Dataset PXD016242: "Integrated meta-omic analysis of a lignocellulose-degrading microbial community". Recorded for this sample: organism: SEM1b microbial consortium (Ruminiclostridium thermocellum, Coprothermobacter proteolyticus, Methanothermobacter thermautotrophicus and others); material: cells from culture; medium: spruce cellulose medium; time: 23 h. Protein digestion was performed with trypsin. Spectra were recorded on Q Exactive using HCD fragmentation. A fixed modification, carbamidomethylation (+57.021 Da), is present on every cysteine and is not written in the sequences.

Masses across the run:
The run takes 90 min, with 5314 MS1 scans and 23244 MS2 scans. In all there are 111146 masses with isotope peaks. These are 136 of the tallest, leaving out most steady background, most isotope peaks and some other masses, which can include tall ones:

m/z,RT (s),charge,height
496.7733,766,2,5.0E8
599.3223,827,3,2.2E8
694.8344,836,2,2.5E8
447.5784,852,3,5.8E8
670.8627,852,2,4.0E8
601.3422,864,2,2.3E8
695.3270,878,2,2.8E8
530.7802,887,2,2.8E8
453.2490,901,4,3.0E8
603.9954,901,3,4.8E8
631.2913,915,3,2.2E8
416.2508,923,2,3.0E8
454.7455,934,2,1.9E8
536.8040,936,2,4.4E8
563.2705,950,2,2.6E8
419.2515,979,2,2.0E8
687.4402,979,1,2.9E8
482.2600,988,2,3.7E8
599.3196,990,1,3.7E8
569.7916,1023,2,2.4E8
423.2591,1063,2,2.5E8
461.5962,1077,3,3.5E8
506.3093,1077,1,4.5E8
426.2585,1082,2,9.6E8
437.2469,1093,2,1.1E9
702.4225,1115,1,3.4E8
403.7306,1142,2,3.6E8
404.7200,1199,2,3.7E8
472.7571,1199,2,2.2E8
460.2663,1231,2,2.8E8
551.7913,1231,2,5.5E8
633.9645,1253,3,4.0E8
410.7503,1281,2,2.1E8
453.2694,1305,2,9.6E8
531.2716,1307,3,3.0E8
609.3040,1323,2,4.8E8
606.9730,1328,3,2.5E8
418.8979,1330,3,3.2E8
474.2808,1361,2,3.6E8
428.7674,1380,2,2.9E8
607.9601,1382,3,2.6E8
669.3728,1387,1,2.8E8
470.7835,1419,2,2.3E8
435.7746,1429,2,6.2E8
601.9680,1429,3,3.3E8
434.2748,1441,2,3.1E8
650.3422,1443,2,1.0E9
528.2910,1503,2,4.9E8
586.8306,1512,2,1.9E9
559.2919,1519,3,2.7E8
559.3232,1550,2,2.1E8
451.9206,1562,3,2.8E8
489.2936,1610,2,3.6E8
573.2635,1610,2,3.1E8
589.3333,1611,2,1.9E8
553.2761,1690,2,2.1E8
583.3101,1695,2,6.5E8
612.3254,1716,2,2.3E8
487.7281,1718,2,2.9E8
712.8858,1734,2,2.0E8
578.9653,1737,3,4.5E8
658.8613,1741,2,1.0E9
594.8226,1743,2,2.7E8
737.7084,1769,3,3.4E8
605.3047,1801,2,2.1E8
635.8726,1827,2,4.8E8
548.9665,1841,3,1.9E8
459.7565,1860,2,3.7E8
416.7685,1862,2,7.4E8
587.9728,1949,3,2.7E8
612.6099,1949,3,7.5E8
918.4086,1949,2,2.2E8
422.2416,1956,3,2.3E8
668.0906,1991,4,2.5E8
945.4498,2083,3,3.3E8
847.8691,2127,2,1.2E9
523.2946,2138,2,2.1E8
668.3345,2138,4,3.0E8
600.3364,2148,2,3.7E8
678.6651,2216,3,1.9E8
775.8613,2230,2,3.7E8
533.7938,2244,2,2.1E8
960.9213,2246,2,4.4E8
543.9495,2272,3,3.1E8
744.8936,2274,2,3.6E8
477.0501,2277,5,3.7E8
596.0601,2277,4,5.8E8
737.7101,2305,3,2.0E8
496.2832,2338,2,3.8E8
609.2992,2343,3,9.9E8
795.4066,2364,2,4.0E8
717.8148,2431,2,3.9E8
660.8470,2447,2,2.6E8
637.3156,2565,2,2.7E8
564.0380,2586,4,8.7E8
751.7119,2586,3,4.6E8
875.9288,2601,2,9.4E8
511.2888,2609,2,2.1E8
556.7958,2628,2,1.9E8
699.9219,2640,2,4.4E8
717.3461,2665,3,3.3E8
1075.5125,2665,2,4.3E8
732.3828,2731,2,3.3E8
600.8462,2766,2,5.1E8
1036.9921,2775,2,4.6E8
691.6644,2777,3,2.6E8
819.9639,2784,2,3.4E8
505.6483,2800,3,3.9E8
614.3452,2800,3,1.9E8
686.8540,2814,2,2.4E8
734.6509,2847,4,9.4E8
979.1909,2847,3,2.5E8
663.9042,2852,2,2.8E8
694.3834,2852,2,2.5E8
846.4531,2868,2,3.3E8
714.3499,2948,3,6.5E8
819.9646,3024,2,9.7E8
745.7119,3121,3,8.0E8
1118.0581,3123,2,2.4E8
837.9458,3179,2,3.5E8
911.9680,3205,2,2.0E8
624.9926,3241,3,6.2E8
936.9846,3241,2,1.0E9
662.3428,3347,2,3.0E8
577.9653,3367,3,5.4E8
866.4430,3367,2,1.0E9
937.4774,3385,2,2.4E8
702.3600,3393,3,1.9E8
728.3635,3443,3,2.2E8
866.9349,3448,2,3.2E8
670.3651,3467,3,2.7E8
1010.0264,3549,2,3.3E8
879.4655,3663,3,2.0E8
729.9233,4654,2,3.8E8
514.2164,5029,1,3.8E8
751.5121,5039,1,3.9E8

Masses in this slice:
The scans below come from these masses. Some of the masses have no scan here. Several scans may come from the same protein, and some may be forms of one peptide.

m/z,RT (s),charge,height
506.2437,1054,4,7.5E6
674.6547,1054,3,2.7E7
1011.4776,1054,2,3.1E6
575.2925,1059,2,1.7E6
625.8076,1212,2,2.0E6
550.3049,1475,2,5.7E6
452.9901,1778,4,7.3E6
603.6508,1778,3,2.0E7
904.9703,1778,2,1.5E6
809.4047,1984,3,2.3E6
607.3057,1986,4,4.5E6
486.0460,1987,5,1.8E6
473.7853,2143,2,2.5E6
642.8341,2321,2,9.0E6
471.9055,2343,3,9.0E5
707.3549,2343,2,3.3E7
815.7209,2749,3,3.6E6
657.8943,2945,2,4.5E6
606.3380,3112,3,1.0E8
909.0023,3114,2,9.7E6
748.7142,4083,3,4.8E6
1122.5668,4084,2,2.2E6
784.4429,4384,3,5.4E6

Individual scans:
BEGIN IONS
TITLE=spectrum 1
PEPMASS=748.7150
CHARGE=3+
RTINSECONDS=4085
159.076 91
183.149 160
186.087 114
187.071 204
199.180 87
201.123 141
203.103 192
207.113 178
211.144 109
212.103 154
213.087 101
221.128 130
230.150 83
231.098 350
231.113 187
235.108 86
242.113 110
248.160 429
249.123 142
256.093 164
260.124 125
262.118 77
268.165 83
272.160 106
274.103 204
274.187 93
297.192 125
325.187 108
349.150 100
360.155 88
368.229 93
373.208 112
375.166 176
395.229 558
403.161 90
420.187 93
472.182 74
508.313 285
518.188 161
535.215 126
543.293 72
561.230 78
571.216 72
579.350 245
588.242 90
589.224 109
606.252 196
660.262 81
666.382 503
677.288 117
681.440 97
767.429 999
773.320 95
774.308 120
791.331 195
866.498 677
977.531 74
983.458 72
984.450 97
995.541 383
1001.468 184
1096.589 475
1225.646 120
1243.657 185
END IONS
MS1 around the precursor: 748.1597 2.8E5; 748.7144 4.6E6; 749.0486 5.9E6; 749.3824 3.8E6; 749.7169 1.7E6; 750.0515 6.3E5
Peaks accounted for:
mz,ion
767.429,y7
866.498,y8
395.229,y3
666.382,y6
1096.589,y10
248.160,y2
995.541,y9
231.098,int(TE)
508.313,y4
579.350,y5
187.071,b2
274.103,b3
606.252,b6
791.331,b9
203.103,int(TE-CO)
231.113,int(FT-H2O)
1243.657,y11
1001.468,b11
207.113,int(SF-CO)
256.093,b3-H2O
518.188,b5-NH3
183.149,int(PL-CO)
212.103,int(GGP)
249.123,int(FT)
201.123,int(VT)
221.128,int(FT-CO)
535.215,b5
260.124,int(TSA)
774.308,b9-NH3
1225.646,y11-H2O
677.288,b7
186.087,int(NA)
373.208,int(TSAL)
242.113,int(TSA-H2O)
589.224,b6-NH3
211.144,int(PL)
325.187,int(GGPL)
272.160,int(SAL)
213.087,int(TE-H2O)
349.150,int(SFN)
984.450,b11-NH3
773.320,b9-H2O
420.187,int(SFNA)
159.076,a2
588.242,b6-H2O
403.161,b4-H2O
235.108,int(SF)
268.165,int(GPL)
230.150,y2-H2O
660.262,b7-NH3
262.118,int(FN)
977.531,y9-H2O
983.458,b11-H2O
Sequence: ADSFNAAGGPLFTEVTSALFTK (almost certain, 99%)
Source protein: Pyruvate flavodoxin/ferredoxin oxidoreductase domain protein (Cthe_2392, A3DI15, Acetivibrio thermocellus)

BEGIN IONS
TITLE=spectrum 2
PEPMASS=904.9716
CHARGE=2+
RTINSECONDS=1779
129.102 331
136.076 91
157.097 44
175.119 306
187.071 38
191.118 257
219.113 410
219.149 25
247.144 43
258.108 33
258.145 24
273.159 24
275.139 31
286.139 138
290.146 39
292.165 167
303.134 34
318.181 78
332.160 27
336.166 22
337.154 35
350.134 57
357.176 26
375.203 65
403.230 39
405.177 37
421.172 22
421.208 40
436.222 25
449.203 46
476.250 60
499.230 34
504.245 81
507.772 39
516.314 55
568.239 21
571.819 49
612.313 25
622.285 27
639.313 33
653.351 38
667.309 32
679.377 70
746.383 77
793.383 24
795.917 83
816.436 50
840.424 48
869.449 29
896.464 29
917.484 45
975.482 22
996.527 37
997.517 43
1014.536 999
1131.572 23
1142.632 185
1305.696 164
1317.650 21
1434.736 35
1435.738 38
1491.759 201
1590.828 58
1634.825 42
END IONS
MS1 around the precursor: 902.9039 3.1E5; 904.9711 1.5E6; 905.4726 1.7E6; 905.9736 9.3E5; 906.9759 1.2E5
Peaks accounted for:
mz,ion
1014.536,y8
219.113,b2
129.102,int(VG-CO)
175.119,y1
191.118,a2
1491.759,y12
1142.632,y9
292.165,int(YK)
1305.696,y10
286.139,int(VGE)
136.076,immonium Y
795.917,y13^2
504.245,b5
318.181,b3
746.383,y12^2
679.377,y5
375.203,b4
476.250,a5
1590.828,y13
350.134,int(GEY)
516.314,y4
816.436,y6
571.819,y9^2
449.203,int(VGEY)
917.484,y7
157.097,int(VG)
247.144,int(FV)
997.517,y8-NH3
1634.825,b14
421.208,int(EYK)
290.146,y2
403.230,y3
507.772,y8^2
187.071,int(GE)
653.351,y10^2
1435.738,y11 13C
996.527,y8-H2O
1434.736,y11
499.230,int(PTHY)
639.313,a6
667.309,b6
896.464,precursor-NH3^2
869.449,y14^2
219.149,int(FV-CO)
612.313,int(PTHYL)
336.166,int(PTH)
Sequence: AFVGEYKPTHYLLDR (almost certain, 99%)
Source protein: Pyruvate flavodoxin/ferredoxin oxidoreductase domain protein (Cthe_2392, A3DI15, Acetivibrio thermocellus)

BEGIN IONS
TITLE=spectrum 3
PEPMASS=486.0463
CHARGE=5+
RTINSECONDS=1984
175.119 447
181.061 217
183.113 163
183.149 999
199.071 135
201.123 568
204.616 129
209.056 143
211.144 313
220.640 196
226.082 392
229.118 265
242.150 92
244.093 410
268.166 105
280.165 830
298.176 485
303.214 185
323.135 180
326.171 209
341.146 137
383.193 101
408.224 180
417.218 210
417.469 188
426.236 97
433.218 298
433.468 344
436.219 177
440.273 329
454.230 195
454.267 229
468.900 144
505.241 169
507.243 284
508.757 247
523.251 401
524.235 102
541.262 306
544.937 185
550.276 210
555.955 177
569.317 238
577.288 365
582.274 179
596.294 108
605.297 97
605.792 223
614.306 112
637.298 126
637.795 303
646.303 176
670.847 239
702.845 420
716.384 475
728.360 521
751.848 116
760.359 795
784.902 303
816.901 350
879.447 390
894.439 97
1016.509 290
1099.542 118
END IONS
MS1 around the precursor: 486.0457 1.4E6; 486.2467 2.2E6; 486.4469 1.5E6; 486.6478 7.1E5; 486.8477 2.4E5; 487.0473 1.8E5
Peaks accounted for:
mz,ion
183.149,int(PI-CO)
280.165,int(PIS-H2O)
760.359,y11^2
201.123,int(IS)
728.360,y11-CH4SO^2
298.176,int(PIS)
716.384,y5
175.119,y1
702.845,y10^2
244.093,b2
523.251,b5-H2O
226.082,b2-H2O
879.447,y6
577.288,y13^3
816.901,y12^2
440.273,y3
211.144,int(PI)
541.262,b5
637.795,y9-NH3^2
784.902,y12-CH4SO^2
1016.509,y7
507.243,y11^3
229.118,int(LD)
508.757,y7^2
670.847,y10-CH4SO^2
569.317,y4
454.267,int(PISVG)
550.276,y8-CH4SO^2
326.171,int(PLD)
220.640,y3^2
454.230,b4
544.937,y12^3
303.214,y2
323.135,b3-H2O
582.274,y8^2
436.219,b4-H2O
646.303,y9^2
183.113,int(IS-H2O)
468.900,y10^3
341.146,b3
637.298,y9-H2O^2
1099.542,y8-CH4SO
751.848,y11-NH3^2
614.306,y9-CH4SO^2
596.294,y14^3
268.166,int(GPL)
524.235,b5-NH3
383.193,int(GPLD)
426.236,a4
242.150,int(LQ)
Sequence: ENPISVGPLDLQM(ox)HYFEHKR (almost certain, 99%)
Source protein: Pyruvate flavodoxin/ferredoxin oxidoreductase domain protein (Cthe_2392, A3DI15, Acetivibrio thermocellus)

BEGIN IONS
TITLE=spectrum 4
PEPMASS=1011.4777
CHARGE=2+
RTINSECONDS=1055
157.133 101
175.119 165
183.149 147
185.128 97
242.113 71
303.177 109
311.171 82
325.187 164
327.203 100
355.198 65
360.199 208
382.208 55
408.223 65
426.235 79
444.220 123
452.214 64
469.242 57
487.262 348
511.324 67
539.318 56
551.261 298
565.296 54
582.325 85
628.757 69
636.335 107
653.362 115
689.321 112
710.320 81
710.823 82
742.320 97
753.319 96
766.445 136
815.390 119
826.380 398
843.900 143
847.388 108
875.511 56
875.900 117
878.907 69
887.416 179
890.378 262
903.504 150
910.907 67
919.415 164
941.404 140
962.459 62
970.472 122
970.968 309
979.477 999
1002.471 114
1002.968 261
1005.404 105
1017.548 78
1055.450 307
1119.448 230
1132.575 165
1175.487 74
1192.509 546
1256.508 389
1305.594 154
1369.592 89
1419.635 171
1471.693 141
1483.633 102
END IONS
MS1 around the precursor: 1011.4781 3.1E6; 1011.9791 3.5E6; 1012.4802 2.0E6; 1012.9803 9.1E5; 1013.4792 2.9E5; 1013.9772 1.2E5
Peaks accounted for:
mz,ion
979.477,precursor-CH4SO^2
1192.509,y11-CH4SO
826.380,y8-CH4SO
1256.508,y11
487.262,y5-CH4SO
1055.450,y10-CH4SO
551.261,y5
890.378,y8
1002.968,precursor-NH3^2
1119.448,y10
887.416,y17-CH4SO^2
1419.635,y13-CH4SO
175.119,y1
1132.575,b11
325.187,int(PIN)
919.415,y17^2
1305.594,y12-CH4SO
903.504,b9
843.900,y16-CH4SO^2
1471.693,b14
941.404,y9-CH4SO
766.445,b8
815.390,y15-CH4SO^2
875.900,y16^2
653.362,b7
1002.471,precursor-H2O^2
689.321,y7-CH4SO
303.177,y3
847.388,y15^2
636.335,b7-NH3
1005.404,y9
1483.633,y13
157.133,a2
185.128,b2
742.320,y13^2
753.319,y7
1369.592,y12
311.171,b4-H2O
710.823,y13-CH4SO^2 13C
710.320,y13-CH4SO^2
426.235,b5
1017.548,b10
242.113,int(SGP)
628.757,y11^2
910.907,y17-NH3^2
511.324,a6
408.223,b5-H2O
355.198,int(LSGP)
539.318,b6
875.511,a9
382.208,int(GPIN)
Sequence: ALSGPINIHNDHSDTM(ox)GAR (almost certain, 99%)
Source protein: Pyruvate flavodoxin/ferredoxin oxidoreductase domain protein (Cthe_2392, A3DI15, Acetivibrio thermocellus)

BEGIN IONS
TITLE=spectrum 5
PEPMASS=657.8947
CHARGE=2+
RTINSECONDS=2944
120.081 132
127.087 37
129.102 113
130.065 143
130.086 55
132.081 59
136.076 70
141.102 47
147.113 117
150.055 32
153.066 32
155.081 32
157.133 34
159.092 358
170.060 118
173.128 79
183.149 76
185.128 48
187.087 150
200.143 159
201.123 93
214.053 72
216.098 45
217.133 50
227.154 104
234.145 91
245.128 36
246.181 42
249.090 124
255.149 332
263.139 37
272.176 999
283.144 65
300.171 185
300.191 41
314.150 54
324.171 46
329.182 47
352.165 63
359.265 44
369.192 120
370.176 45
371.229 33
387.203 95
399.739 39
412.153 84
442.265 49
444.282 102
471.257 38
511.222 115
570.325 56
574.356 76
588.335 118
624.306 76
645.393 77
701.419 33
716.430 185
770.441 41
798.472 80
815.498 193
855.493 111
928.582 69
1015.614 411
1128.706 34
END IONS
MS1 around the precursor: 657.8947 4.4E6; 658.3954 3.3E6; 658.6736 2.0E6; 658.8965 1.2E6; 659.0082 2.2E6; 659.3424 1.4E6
Peaks accounted for:
mz,ion
272.176,a2
1015.614,y10
159.092,immonium W
815.498,y8
716.430,y7
300.171,b2
369.192,b3-H2O
147.113,y1
129.102,y1-H2O
387.203,b3
201.123,int(IS)
798.472,y8-NH3
173.128,int(IS-CO)
645.393,y6
574.356,y5
928.582,y9
130.086,y1-NH3
329.182,int(SQL)
216.098,int(SQ)
359.265,y3
246.181,y2
300.191,int(SIV)
399.739,y8-NH3^2
1128.706,y11
371.229,int(SIVA)
Sequence: WISIVAASQLVK (almost certain, 99%)
Source protein: Aminoglycoside phosphotransferase (Cthe_0424, A3DCI3, Acetivibrio thermocellus)

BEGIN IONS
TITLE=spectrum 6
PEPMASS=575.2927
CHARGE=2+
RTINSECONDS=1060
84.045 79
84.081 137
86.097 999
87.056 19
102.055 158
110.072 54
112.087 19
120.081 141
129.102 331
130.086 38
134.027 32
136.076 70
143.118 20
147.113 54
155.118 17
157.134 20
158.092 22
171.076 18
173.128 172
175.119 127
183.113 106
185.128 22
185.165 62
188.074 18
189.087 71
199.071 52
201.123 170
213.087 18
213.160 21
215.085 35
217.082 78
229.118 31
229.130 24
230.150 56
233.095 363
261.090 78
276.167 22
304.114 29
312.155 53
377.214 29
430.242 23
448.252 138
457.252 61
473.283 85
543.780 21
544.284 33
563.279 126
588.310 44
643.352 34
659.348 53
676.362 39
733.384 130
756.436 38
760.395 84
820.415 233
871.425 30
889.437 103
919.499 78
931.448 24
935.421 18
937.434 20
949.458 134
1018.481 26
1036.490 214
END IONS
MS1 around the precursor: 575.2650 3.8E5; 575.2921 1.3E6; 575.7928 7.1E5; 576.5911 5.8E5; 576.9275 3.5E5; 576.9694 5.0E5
Peaks accounted for:
mz,ion
86.097,immonium L/I
820.415,y8
1036.490,y10
173.128,a2
201.123,b2
102.055,immonium E
448.252,y4
949.458,y9
733.384,y7
175.119,y1
563.279,y5
183.113,b2-H2O
84.045,immonium E-H2O
217.082,int(SE)
189.087,int(SE-CO)
312.155,b3-H2O
199.071,int(SE-H2O)
676.362,y6
229.118,int(LD)
377.214,y3
304.114,int(SES)
1018.481,y10-H2O
931.448,y9-H2O
430.242,y4-H2O
158.092,y1-NH3
276.167,y2
112.087,immonium R-NH3
Sequence: ISESGLDATTR (almost certain, 99%)
Source protein: Aminoglycoside phosphotransferase (Cthe_0424, A3DCI3, Acetivibrio thermocellus)

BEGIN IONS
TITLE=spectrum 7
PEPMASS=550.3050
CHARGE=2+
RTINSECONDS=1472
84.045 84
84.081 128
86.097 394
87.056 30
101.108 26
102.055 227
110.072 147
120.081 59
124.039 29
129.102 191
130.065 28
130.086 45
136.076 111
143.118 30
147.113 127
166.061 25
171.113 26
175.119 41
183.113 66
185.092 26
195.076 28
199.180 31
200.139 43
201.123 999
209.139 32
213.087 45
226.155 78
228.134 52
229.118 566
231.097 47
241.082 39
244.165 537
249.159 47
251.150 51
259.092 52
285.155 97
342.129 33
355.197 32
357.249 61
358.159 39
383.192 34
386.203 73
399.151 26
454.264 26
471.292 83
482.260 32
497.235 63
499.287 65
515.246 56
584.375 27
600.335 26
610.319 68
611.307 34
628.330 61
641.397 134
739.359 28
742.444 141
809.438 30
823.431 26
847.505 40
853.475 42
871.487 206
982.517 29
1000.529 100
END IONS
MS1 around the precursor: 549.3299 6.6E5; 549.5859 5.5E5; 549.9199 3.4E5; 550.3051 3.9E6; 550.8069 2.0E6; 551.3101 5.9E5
Peaks accounted for:
mz,ion
201.123,a2
229.118,b2
244.165,y2
86.097,immonium L/I
102.055,immonium E
871.487,y8
129.102,y1-H2O
742.444,y7
641.397,y6
84.081,immonium K-NH3
147.113,y1
1000.529,y9
285.155,int(GLN)
84.045,immonium E-H2O
471.292,y4
226.155,y2-H2O
386.203,int(TGLN)
357.249,y3
228.134,int(LN)
259.092,int(EE)
231.097,int(ET)
130.086,y1-NH3
213.087,int(ET-H2O)
200.139,int(LN-CO)
853.475,y8-H2O
358.159,b3
241.082,int(EE-H2O)
611.307,b6-H2O
87.056,immonium N
143.118,int(GL-CO)
982.517,y9-H2O
584.375,y5
101.108,immonium K
454.264,y4-NH3
171.113,int(GL)
Sequence: VEETGLNIPK (almost certain, 99%)
Source protein: Aminoglycoside phosphotransferase (Cthe_0424, A3DCI3, Acetivibrio thermocellus)

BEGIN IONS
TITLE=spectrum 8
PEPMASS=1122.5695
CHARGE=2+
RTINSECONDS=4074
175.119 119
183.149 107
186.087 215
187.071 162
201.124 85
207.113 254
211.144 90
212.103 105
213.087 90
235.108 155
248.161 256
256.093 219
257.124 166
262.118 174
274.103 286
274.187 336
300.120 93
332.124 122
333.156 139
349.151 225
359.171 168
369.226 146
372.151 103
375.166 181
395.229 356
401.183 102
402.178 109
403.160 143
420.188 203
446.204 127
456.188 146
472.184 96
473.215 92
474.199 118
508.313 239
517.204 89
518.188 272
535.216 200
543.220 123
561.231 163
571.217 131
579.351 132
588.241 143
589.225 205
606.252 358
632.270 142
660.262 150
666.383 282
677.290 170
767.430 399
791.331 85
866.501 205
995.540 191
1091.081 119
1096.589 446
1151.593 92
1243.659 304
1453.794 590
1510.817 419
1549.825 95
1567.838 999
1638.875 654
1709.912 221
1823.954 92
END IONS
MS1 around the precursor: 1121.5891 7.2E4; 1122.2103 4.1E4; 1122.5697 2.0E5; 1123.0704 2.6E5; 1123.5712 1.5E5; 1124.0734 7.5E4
Same neutral mass as scan 1, in a different charge state and at about the same time. The peaks in common include scan 1's y4, y5, y6, y7, y8, y9, y10 and y11.
Peaks accounted for:
mz,ion
1567.838,y15
1638.875,y16
1453.794,y13
1096.589,y10
1510.817,y14
767.430,y7
606.252,b6
395.229,y3
1243.659,y11
274.103,b3
666.383,y6
518.188,b5-NH3
248.161,y2
207.113,int(SF-CO)
508.313,y4
349.151,int(SFN)
1709.912,y17
256.093,b3-H2O
186.087,int(NA)
866.501,y8
589.225,b6-NH3
420.188,int(SFNA)
535.216,b5
995.540,y9
262.118,int(FN)
677.290,b7
257.124,int(NAA)
187.071,b2
235.108,int(SF)
660.262,b7-NH3
588.241,b6-H2O
403.160,b4-H2O
333.156,int(FNA)
579.351,y5
183.149,int(PL-CO)
212.103,int(GGP)
1549.825,y15-H2O
1823.954,y18
211.144,int(PL)
517.204,b5-H2O
791.331,b9
201.124,int(VT)
Sequence: ADSFNAAGGPLFTEVTSALFTK (almost certain, 99%)
Source protein: Pyruvate flavodoxin/ferredoxin oxidoreductase domain protein (Cthe_2392, A3DI15, Acetivibrio thermocellus)

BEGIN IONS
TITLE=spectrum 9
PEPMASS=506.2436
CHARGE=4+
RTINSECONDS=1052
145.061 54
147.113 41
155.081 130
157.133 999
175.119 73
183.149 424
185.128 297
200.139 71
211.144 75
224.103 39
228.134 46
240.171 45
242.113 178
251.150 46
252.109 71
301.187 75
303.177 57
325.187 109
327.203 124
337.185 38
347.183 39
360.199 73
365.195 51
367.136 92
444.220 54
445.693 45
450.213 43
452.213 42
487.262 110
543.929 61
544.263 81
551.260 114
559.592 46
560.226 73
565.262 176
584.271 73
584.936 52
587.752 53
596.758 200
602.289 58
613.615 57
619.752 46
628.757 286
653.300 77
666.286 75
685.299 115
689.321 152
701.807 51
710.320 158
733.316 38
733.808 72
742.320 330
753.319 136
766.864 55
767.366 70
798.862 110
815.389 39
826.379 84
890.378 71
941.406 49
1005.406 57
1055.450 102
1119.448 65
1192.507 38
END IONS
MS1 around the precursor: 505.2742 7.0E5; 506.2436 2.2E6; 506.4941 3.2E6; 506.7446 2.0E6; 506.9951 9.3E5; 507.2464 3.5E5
Same neutral mass as scan 4, in a different charge state and at about the same time. The peaks in common include scan 4's y3, y5, y7, y8, y9, y10, y11^2 and y13^2.
Peaks accounted for:
mz,ion
157.133,a2
183.149,int(PI-CO)
742.320,y13^2
185.128,b2
628.757,y11^2
596.758,y11-CH4SO^2
242.113,int(SGP)
565.262,y15^3
710.320,y13-CH4SO^2
689.321,y7-CH4SO
753.319,y7
155.081,int(GP)
685.299,y12^2
551.260,y5
798.862,y14^2
487.262,y5-CH4SO
325.187,int(PIN)
1055.450,y10-CH4SO
367.136,int(HND)
826.379,y8-CH4SO
653.300,y12-CH4SO^2
666.286,y6
211.144,int(PI)
560.226,y10^2
175.119,y1
584.271,y16^3
733.808,y13-NH3^2
200.139,int(IN-CO)
252.109,int(HN)
890.378,y8
767.366,y14-CH4SO^2 13C
1119.448,y10
602.289,y6-CH4SO
303.177,y3
1005.406,y9
766.864,y14-CH4SO^2
145.061,int(SG)
365.195,int(NIH)
941.406,y9-CH4SO
619.752,y11-H2O^2
228.134,int(IN)
251.150,int(IH)
445.693,y8^2
450.213,y4
224.103,int(SGP-H2O)
1192.507,y11-CH4SO
733.316,y13-H2O^2
Sequence: ALSGPINIHNDHSDTM(ox)GAR (almost certain, 99%)
Source protein: Pyruvate flavodoxin/ferredoxin oxidoreductase domain protein (Cthe_2392, A3DI15, Acetivibrio thermocellus)

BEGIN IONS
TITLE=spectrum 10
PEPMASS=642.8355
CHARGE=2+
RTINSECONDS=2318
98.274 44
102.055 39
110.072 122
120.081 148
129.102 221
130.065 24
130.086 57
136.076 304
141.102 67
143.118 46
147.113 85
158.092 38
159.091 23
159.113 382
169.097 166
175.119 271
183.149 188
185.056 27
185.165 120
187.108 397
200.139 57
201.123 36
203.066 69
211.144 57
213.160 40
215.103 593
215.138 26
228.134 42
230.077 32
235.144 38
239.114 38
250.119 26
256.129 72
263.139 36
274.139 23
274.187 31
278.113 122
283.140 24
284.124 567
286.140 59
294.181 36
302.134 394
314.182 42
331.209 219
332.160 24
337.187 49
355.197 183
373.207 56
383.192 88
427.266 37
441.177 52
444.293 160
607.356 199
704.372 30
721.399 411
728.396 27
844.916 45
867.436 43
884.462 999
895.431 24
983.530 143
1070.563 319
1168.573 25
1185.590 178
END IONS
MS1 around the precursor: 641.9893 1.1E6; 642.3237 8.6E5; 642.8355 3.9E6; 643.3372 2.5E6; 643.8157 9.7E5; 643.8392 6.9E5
Peaks accounted for:
mz,ion
884.462,y7
215.103,b2
284.124,b3-H2O
721.399,y6
187.108,a2
302.134,b3
1070.563,y9
136.076,immonium Y
175.119,y1
331.209,y3
607.356,y5
1185.590,y10
444.293,y4
983.530,y8
278.113,int(YN)
383.192,b4-H2O
203.066,int(DS)
441.177,int(YNY)
867.436,y7-NH3
314.182,y3-NH3
158.092,y1-NH3
235.144,int(VY-CO)
427.266,y4-NH3
263.139,int(VY)
274.187,y2
704.372,y6-NH3
185.056,int(DS-H2O)
250.119,int(YN-CO)
1168.573,y10-NH3
274.139,a3
Sequence: VDSVYNYLGVR (almost certain, 99%)
Source protein: Pyruvate flavodoxin/ferredoxin oxidoreductase domain protein (Cthe_2392, A3DI15, Acetivibrio thermocellus)

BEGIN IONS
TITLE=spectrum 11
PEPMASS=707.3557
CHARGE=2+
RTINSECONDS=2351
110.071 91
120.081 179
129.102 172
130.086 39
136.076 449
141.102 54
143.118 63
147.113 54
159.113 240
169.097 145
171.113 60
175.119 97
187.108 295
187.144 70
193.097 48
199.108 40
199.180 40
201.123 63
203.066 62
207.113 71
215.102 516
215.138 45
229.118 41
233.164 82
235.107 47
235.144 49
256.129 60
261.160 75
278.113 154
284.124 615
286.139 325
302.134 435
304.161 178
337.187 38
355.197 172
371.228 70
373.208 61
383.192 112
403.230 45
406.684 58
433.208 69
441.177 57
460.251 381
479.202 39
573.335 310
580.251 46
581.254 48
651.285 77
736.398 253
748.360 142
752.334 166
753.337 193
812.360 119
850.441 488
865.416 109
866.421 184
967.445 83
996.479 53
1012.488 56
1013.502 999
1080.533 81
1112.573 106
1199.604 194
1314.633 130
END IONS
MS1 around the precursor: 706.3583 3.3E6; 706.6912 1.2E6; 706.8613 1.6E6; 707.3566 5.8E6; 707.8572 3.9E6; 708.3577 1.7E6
Relative to scan 10, the neutral mass is about 129.04 Da heavier. Shared peaks include that scan's b2 and b3. Moved by the same mass: that scan's y1 to 304.161 (y2 here), y2 to 403.230 (y3 here), y3 to 460.251 (y4 here), y4 to 573.335 (y5 here), y5 to 736.398 (y6 here).
Peaks accounted for:
mz,ion
1013.502,y8
284.124,b3-H2O
215.102,b2
850.441,y7
136.076,immonium Y
302.134,b3
460.251,y4
573.335,y5
187.108,a2
736.398,y6
1199.604,y10
304.161,y2
278.113,int(YN)
1314.633,y11
383.192,b4-H2O
1112.573,y9
203.066,int(DS)
441.177,int(YNY)
996.479,y8-NH3
403.230,y3
Sequence: VDSVYNYLGVRE (almost certain, 99%)
Source protein: Pyruvate flavodoxin/ferredoxin oxidoreductase domain protein (Cthe_2392, A3DI15, Acetivibrio thermocellus)
Another precursor seems to contribute: IGDLFITATGCSR/2 at m/z 705.86, with b2 171.113, y1 175.119, b3 286.139, y4 479.202, y5 580.251, y6 651.285, y7 752.334, y8 865.416, y9 1012.488

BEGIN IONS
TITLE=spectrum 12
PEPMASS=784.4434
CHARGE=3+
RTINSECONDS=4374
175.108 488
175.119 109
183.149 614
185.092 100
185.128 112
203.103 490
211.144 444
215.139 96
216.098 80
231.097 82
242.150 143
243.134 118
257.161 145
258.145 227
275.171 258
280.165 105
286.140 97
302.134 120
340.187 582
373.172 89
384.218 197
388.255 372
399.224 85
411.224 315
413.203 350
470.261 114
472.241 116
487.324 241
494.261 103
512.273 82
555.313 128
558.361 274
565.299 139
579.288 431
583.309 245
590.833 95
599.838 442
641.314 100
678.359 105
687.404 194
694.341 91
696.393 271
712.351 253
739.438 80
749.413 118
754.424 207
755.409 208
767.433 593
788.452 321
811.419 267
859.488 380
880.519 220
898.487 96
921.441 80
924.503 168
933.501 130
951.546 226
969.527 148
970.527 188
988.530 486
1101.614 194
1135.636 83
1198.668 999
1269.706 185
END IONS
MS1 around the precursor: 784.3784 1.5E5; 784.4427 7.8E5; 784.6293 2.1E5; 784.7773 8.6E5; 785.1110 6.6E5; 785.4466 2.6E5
Peaks accounted for: -
Sequence: not identified

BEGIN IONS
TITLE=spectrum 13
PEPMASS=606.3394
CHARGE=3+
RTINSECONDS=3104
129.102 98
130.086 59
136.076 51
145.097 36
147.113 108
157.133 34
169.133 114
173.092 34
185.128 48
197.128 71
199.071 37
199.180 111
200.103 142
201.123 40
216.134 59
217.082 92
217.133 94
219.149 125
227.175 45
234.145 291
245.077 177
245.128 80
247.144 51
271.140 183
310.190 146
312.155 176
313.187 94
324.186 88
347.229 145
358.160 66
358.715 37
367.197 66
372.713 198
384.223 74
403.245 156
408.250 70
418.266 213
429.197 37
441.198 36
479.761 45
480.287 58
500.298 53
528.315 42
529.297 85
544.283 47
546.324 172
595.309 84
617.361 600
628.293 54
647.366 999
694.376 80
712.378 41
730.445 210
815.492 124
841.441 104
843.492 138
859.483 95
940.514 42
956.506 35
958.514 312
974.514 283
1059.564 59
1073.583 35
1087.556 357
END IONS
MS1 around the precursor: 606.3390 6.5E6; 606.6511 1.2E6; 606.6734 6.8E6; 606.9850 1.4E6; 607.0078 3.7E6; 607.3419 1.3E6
Peaks accounted for:
mz,ion
647.366,b5
617.361,y6
1087.556,b9
958.514,b8
234.145,y2
974.514,y9
418.266,y4
730.445,y7
372.713,b6^2
271.140,int(AQA)
245.077,int(DE)
312.155,int(PVD)
546.324,y5
403.245,b3
347.229,y3
200.103,int(AQ)
843.492,b7
219.149,a2
815.492,a7
169.133,int(PV-CO)
147.113,y1
129.102,y1-H2O
859.483,y8
313.187,int(LAQ)
217.133,int(PF-CO)
217.082,int(DE-CO)
324.186,b5^2
529.297,y5-NH3
245.128,int(PF)
384.223,int(LAQA)
197.128,int(PV)
358.160,int(DEL)
130.086,y1-NH3
216.134,y2-H2O
1059.564,a9
500.298,b4
247.144,b2
185.128,int(LA)
544.283,b9^2
479.761,b8^2
528.315,y5-H2O
201.123,y4-NH3^2
429.197,int(DELA)
441.198,int(PVDE)
956.506,y9-H2O
1073.583,y10
157.133,int(LA-CO)
Sequence: VFRPFPVDELAQALSK (almost certain, 99%)
Source protein: Pyruvate flavodoxin/ferredoxin oxidoreductase domain protein (Cthe_2392, A3DI15, Acetivibrio thermocellus)

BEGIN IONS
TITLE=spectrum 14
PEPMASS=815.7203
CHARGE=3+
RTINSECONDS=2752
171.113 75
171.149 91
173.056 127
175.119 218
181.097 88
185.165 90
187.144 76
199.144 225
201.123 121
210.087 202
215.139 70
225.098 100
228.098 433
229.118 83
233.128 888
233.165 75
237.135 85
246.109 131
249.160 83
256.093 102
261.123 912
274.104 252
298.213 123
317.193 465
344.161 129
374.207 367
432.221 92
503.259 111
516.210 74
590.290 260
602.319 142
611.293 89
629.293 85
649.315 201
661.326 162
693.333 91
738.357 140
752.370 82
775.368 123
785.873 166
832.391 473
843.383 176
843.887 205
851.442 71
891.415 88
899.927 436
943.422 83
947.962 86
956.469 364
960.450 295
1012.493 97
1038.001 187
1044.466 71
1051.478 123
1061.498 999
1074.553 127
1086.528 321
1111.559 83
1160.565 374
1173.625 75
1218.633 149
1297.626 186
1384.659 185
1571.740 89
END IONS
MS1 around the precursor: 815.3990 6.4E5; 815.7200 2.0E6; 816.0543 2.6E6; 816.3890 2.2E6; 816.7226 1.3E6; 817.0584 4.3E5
Peaks accounted for:
mz,ion
1061.498,b9
261.123,int(PY)
233.128,int(PY-CO)
832.391,y9
317.193,y3
899.927,y17^2
1160.565,y12
374.207,int(PYI)
956.469,y18^2
1086.528,y20^2
960.450,y10
590.290,y6
274.104,b3
175.119,y1
843.887,y16^2 13C
649.315,y13^2
1038.001,y19^2
1297.626,y13
1384.659,b12
843.383,y16^2
785.873,y15^2
661.326,y7
602.319,int(PYILD)
246.109,a3
173.056,b2
775.368,y8
201.123,int(VT)
503.259,y5
256.093,b3-H2O
225.098,int(SH)
432.221,y4
891.415,y17-NH3^2
947.962,y18-NH3^2
629.293,b6-H2O
237.135,int(HV)
943.422,y10-NH3
229.118,int(LD)
516.210,b5-H2O
1044.466,y11-NH3
Sequence: DGTPYILDWSHVTQGNASADAAR (almost certain, 99%)
Source protein: Aminoglycoside phosphotransferase (Cthe_0424, A3DCI3, Acetivibrio thermocellus)

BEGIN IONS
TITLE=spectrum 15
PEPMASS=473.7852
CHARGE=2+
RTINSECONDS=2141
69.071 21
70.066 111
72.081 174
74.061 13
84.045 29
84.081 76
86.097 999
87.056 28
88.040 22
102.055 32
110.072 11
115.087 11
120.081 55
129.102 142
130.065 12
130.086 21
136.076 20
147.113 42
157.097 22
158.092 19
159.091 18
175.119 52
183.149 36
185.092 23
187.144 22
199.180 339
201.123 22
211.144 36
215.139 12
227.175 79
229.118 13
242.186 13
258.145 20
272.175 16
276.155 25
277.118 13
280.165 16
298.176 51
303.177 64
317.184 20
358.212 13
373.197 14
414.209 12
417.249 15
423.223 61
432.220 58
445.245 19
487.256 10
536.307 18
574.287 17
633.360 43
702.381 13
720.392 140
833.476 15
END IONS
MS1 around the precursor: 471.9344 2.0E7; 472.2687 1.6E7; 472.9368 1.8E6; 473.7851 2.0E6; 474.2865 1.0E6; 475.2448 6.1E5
Peaks accounted for:
mz,ion
86.097,immonium L/I
199.180,a2
129.102,y1-H2O
720.392,y6
70.066,immonium P
227.175,b2
84.081,immonium K-NH3
423.223,y3
120.081,immonium F
298.176,int(ISP)
633.360,y5
147.113,y1
183.149,int(PL-CO)
211.144,int(PL)
102.055,immonium E
84.045,immonium E-H2O
276.155,y2
185.092,int(SP)
201.123,int(IS)
157.097,int(SP-CO)
130.086,y1-NH3
258.145,y2-H2O
317.184,y5^2
445.245,int(SPLF)
536.307,y4
280.165,int(ISP-H2O)
833.476,y7
358.212,int(PLF)
702.381,y6-H2O
277.118,int(FE)
487.256,int(PLFE)
Sequence: LISPLFEK (almost certain, 99%)
Source protein: Ser/Thr protein phosphatase family protein (COPRO5265_0170, B5Y6Z3, Coprothermobacter proteolyticus)

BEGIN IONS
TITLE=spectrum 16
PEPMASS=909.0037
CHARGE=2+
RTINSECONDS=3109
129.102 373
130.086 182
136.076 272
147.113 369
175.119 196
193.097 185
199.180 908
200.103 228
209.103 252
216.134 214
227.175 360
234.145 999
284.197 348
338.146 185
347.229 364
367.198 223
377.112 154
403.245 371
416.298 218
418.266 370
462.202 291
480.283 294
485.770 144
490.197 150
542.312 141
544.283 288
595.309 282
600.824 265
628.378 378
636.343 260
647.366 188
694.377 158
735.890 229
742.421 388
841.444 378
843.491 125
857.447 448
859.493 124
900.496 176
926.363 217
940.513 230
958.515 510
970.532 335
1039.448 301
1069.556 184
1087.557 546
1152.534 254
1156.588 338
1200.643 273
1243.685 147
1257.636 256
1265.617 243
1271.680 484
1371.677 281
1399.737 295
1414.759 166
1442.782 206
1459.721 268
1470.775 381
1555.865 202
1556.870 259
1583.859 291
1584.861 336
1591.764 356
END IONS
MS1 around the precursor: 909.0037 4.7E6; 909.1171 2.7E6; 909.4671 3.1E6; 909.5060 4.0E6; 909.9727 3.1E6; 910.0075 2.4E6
Same neutral mass as scan 13, at another charge and at about the same time. Recurring here: that scan's b8, b9, b9^2, y1, y2, y3, y4 and y8.
Peaks accounted for:
mz,ion
234.145,y2
1087.557,b9
958.515,b8
1271.680,b11
1470.775,b13
129.102,y1-H2O
403.245,b3
418.266,y4
147.113,y1
347.229,y3
1584.861,b14 13C
1399.737,b12
1583.859,b14
544.283,b9^2
1200.643,b10
600.824,b10^2
636.343,b11^2
1556.870,a14 13C
940.513,b8-H2O
735.890,b13^2
200.103,int(AQ)
216.134,y2-H2O
1442.782,a13
1555.865,a14
647.366,b5
1069.556,b9-H2O
130.086,y1-NH3
900.496,precursor-NH3^2
1414.759,y13
1243.685,a11
843.491,b7
859.493,y8
Sequence: VFRPFPVDELAQALSK (almost certain, 99%)
Source protein: Pyruvate flavodoxin/ferredoxin oxidoreductase domain protein (Cthe_2392, A3DI15, Acetivibrio thermocellus)

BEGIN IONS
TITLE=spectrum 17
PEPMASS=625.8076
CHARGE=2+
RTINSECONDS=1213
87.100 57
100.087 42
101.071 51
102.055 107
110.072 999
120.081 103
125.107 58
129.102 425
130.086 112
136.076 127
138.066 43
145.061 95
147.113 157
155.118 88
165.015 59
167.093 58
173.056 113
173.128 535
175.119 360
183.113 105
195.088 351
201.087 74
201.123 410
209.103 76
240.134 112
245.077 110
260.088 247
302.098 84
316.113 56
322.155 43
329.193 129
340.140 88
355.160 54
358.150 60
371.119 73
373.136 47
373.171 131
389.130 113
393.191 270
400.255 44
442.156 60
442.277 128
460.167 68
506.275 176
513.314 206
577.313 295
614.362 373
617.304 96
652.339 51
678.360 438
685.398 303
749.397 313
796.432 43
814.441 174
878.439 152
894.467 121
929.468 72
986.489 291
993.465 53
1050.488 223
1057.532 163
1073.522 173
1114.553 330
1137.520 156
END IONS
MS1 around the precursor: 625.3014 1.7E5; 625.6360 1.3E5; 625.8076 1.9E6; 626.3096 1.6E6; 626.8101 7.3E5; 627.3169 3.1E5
Peaks accounted for:
mz,ion
173.128,a2
678.360,y6
201.123,b2
614.362,y6-CH4SO
175.119,y1
749.397,y7
685.398,y7-CH4SO
577.313,y5
986.489,y10-CH4SO
393.191,y3
260.088,int(SGN(deam))
1050.488,y10
513.314,y5-CH4SO
506.275,y4
814.441,y8-CH4SO
1073.522,y11-CH4SO
1137.520,y11
878.439,y8
373.171,b4
329.193,y3-CH4SO
442.277,y4-CH4SO
389.130,int(SGN(deam)E)
240.134,b3-H2O
102.055,immonium E
183.113,b2-H2O
302.098,int(GN(deam)E)
929.468,y9-CH4SO
316.113,int(N(deam)EA)
355.160,b4-H2O
993.465,y9
373.136,int(GN(deam)EA)
322.155,y2
Sequence: LSGN(deam)EATAIAM(ox)R (almost certain, 99%)
Source protein: Pyruvate flavodoxin/ferredoxin oxidoreductase domain protein (Cthe_2392, A3DI15, Acetivibrio thermocellus)

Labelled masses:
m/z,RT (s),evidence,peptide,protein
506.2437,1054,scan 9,ALSGPINIHNDHSDTM(ox)GAR,Pyruvate flavodoxin/ferredoxin oxidoreductase domain protein (A3DI15)
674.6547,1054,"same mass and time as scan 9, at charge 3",ALSGPINIHNDHSDTM(ox)GAR,Pyruvate flavodoxin/ferredoxin oxidoreductase domain protein (A3DI15)
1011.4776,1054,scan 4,ALSGPINIHNDHSDTM(ox)GAR,Pyruvate flavodoxin/ferredoxin oxidoreductase domain protein (A3DI15)
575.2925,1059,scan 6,ISESGLDATTR,Aminoglycoside phosphotransferase (A3DCI3)
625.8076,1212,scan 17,LSGN(deam)EATAIAM(ox)R,Pyruvate flavodoxin/ferredoxin oxidoreductase domain protein (A3DI15)
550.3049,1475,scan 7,VEETGLNIPK,Aminoglycoside phosphotransferase (A3DCI3)
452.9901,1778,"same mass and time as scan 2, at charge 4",AFVGEYKPTHYLLDR,Pyruvate flavodoxin/ferredoxin oxidoreductase domain protein (A3DI15)
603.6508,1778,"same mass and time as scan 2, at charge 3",AFVGEYKPTHYLLDR,Pyruvate flavodoxin/ferredoxin oxidoreductase domain protein (A3DI15)
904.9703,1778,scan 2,AFVGEYKPTHYLLDR,Pyruvate flavodoxin/ferredoxin oxidoreductase domain protein (A3DI15)
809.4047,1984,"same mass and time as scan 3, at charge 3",ENPISVGPLDLQM(ox)HYFEHKR,Pyruvate flavodoxin/ferredoxin oxidoreductase domain protein (A3DI15)
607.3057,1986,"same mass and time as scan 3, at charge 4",ENPISVGPLDLQM(ox)HYFEHKR,Pyruvate flavodoxin/ferredoxin oxidoreductase domain protein (A3DI15)
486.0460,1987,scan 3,ENPISVGPLDLQM(ox)HYFEHKR,Pyruvate flavodoxin/ferredoxin oxidoreductase domain protein (A3DI15)
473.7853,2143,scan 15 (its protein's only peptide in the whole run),LISPLFEK,Ser/Thr protein phosphatase family protein (B5Y6Z3) (rests on one peptide)
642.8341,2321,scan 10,VDSVYNYLGVR,Pyruvate flavodoxin/ferredoxin oxidoreductase domain protein (A3DI15)
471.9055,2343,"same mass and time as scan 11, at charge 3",VDSVYNYLGVRE,Pyruvate flavodoxin/ferredoxin oxidoreductase domain protein (A3DI15)
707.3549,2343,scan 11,VDSVYNYLGVRE,Pyruvate flavodoxin/ferredoxin oxidoreductase domain protein (A3DI15)
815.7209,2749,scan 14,DGTPYILDWSHVTQGNASADAAR,Aminoglycoside phosphotransferase (A3DCI3)
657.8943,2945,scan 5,WISIVAASQLVK,Aminoglycoside phosphotransferase (A3DCI3)
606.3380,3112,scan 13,VFRPFPVDELAQALSK,Pyruvate flavodoxin/ferredoxin oxidoreductase domain protein (A3DI15)
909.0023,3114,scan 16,VFRPFPVDELAQALSK,Pyruvate flavodoxin/ferredoxin oxidoreductase domain protein (A3DI15)
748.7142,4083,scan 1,ADSFNAAGGPLFTEVTSALFTK,Pyruvate flavodoxin/ferredoxin oxidoreductase domain protein (A3DI15)
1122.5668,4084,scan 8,ADSFNAAGGPLFTEVTSALFTK,Pyruvate flavodoxin/ferredoxin oxidoreductase domain protein (A3DI15)
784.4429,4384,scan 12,unassigned,-

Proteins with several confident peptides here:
- Scans 1, 2, 3, 4, 8, 9, 10, 11, 13, 16 and 17: 8 peptides of Pyruvate flavodoxin/ferredoxin oxidoreductase domain protein (Cthe_2392, A3DI15, Acetivibrio thermocellus). These scans cover residues 7-18, 110-128, 189-223, 297-312, 322-343 and 383-394 of its 394 residues.
- Scans 5, 6, 7 and 14: 4 peptides of Aminoglycoside phosphotransferase (Cthe_0424, A3DCI3, Acetivibrio thermocellus). These scans cover residues 45-54, 121-131, 162-184 and 219-230 of its 249 residues.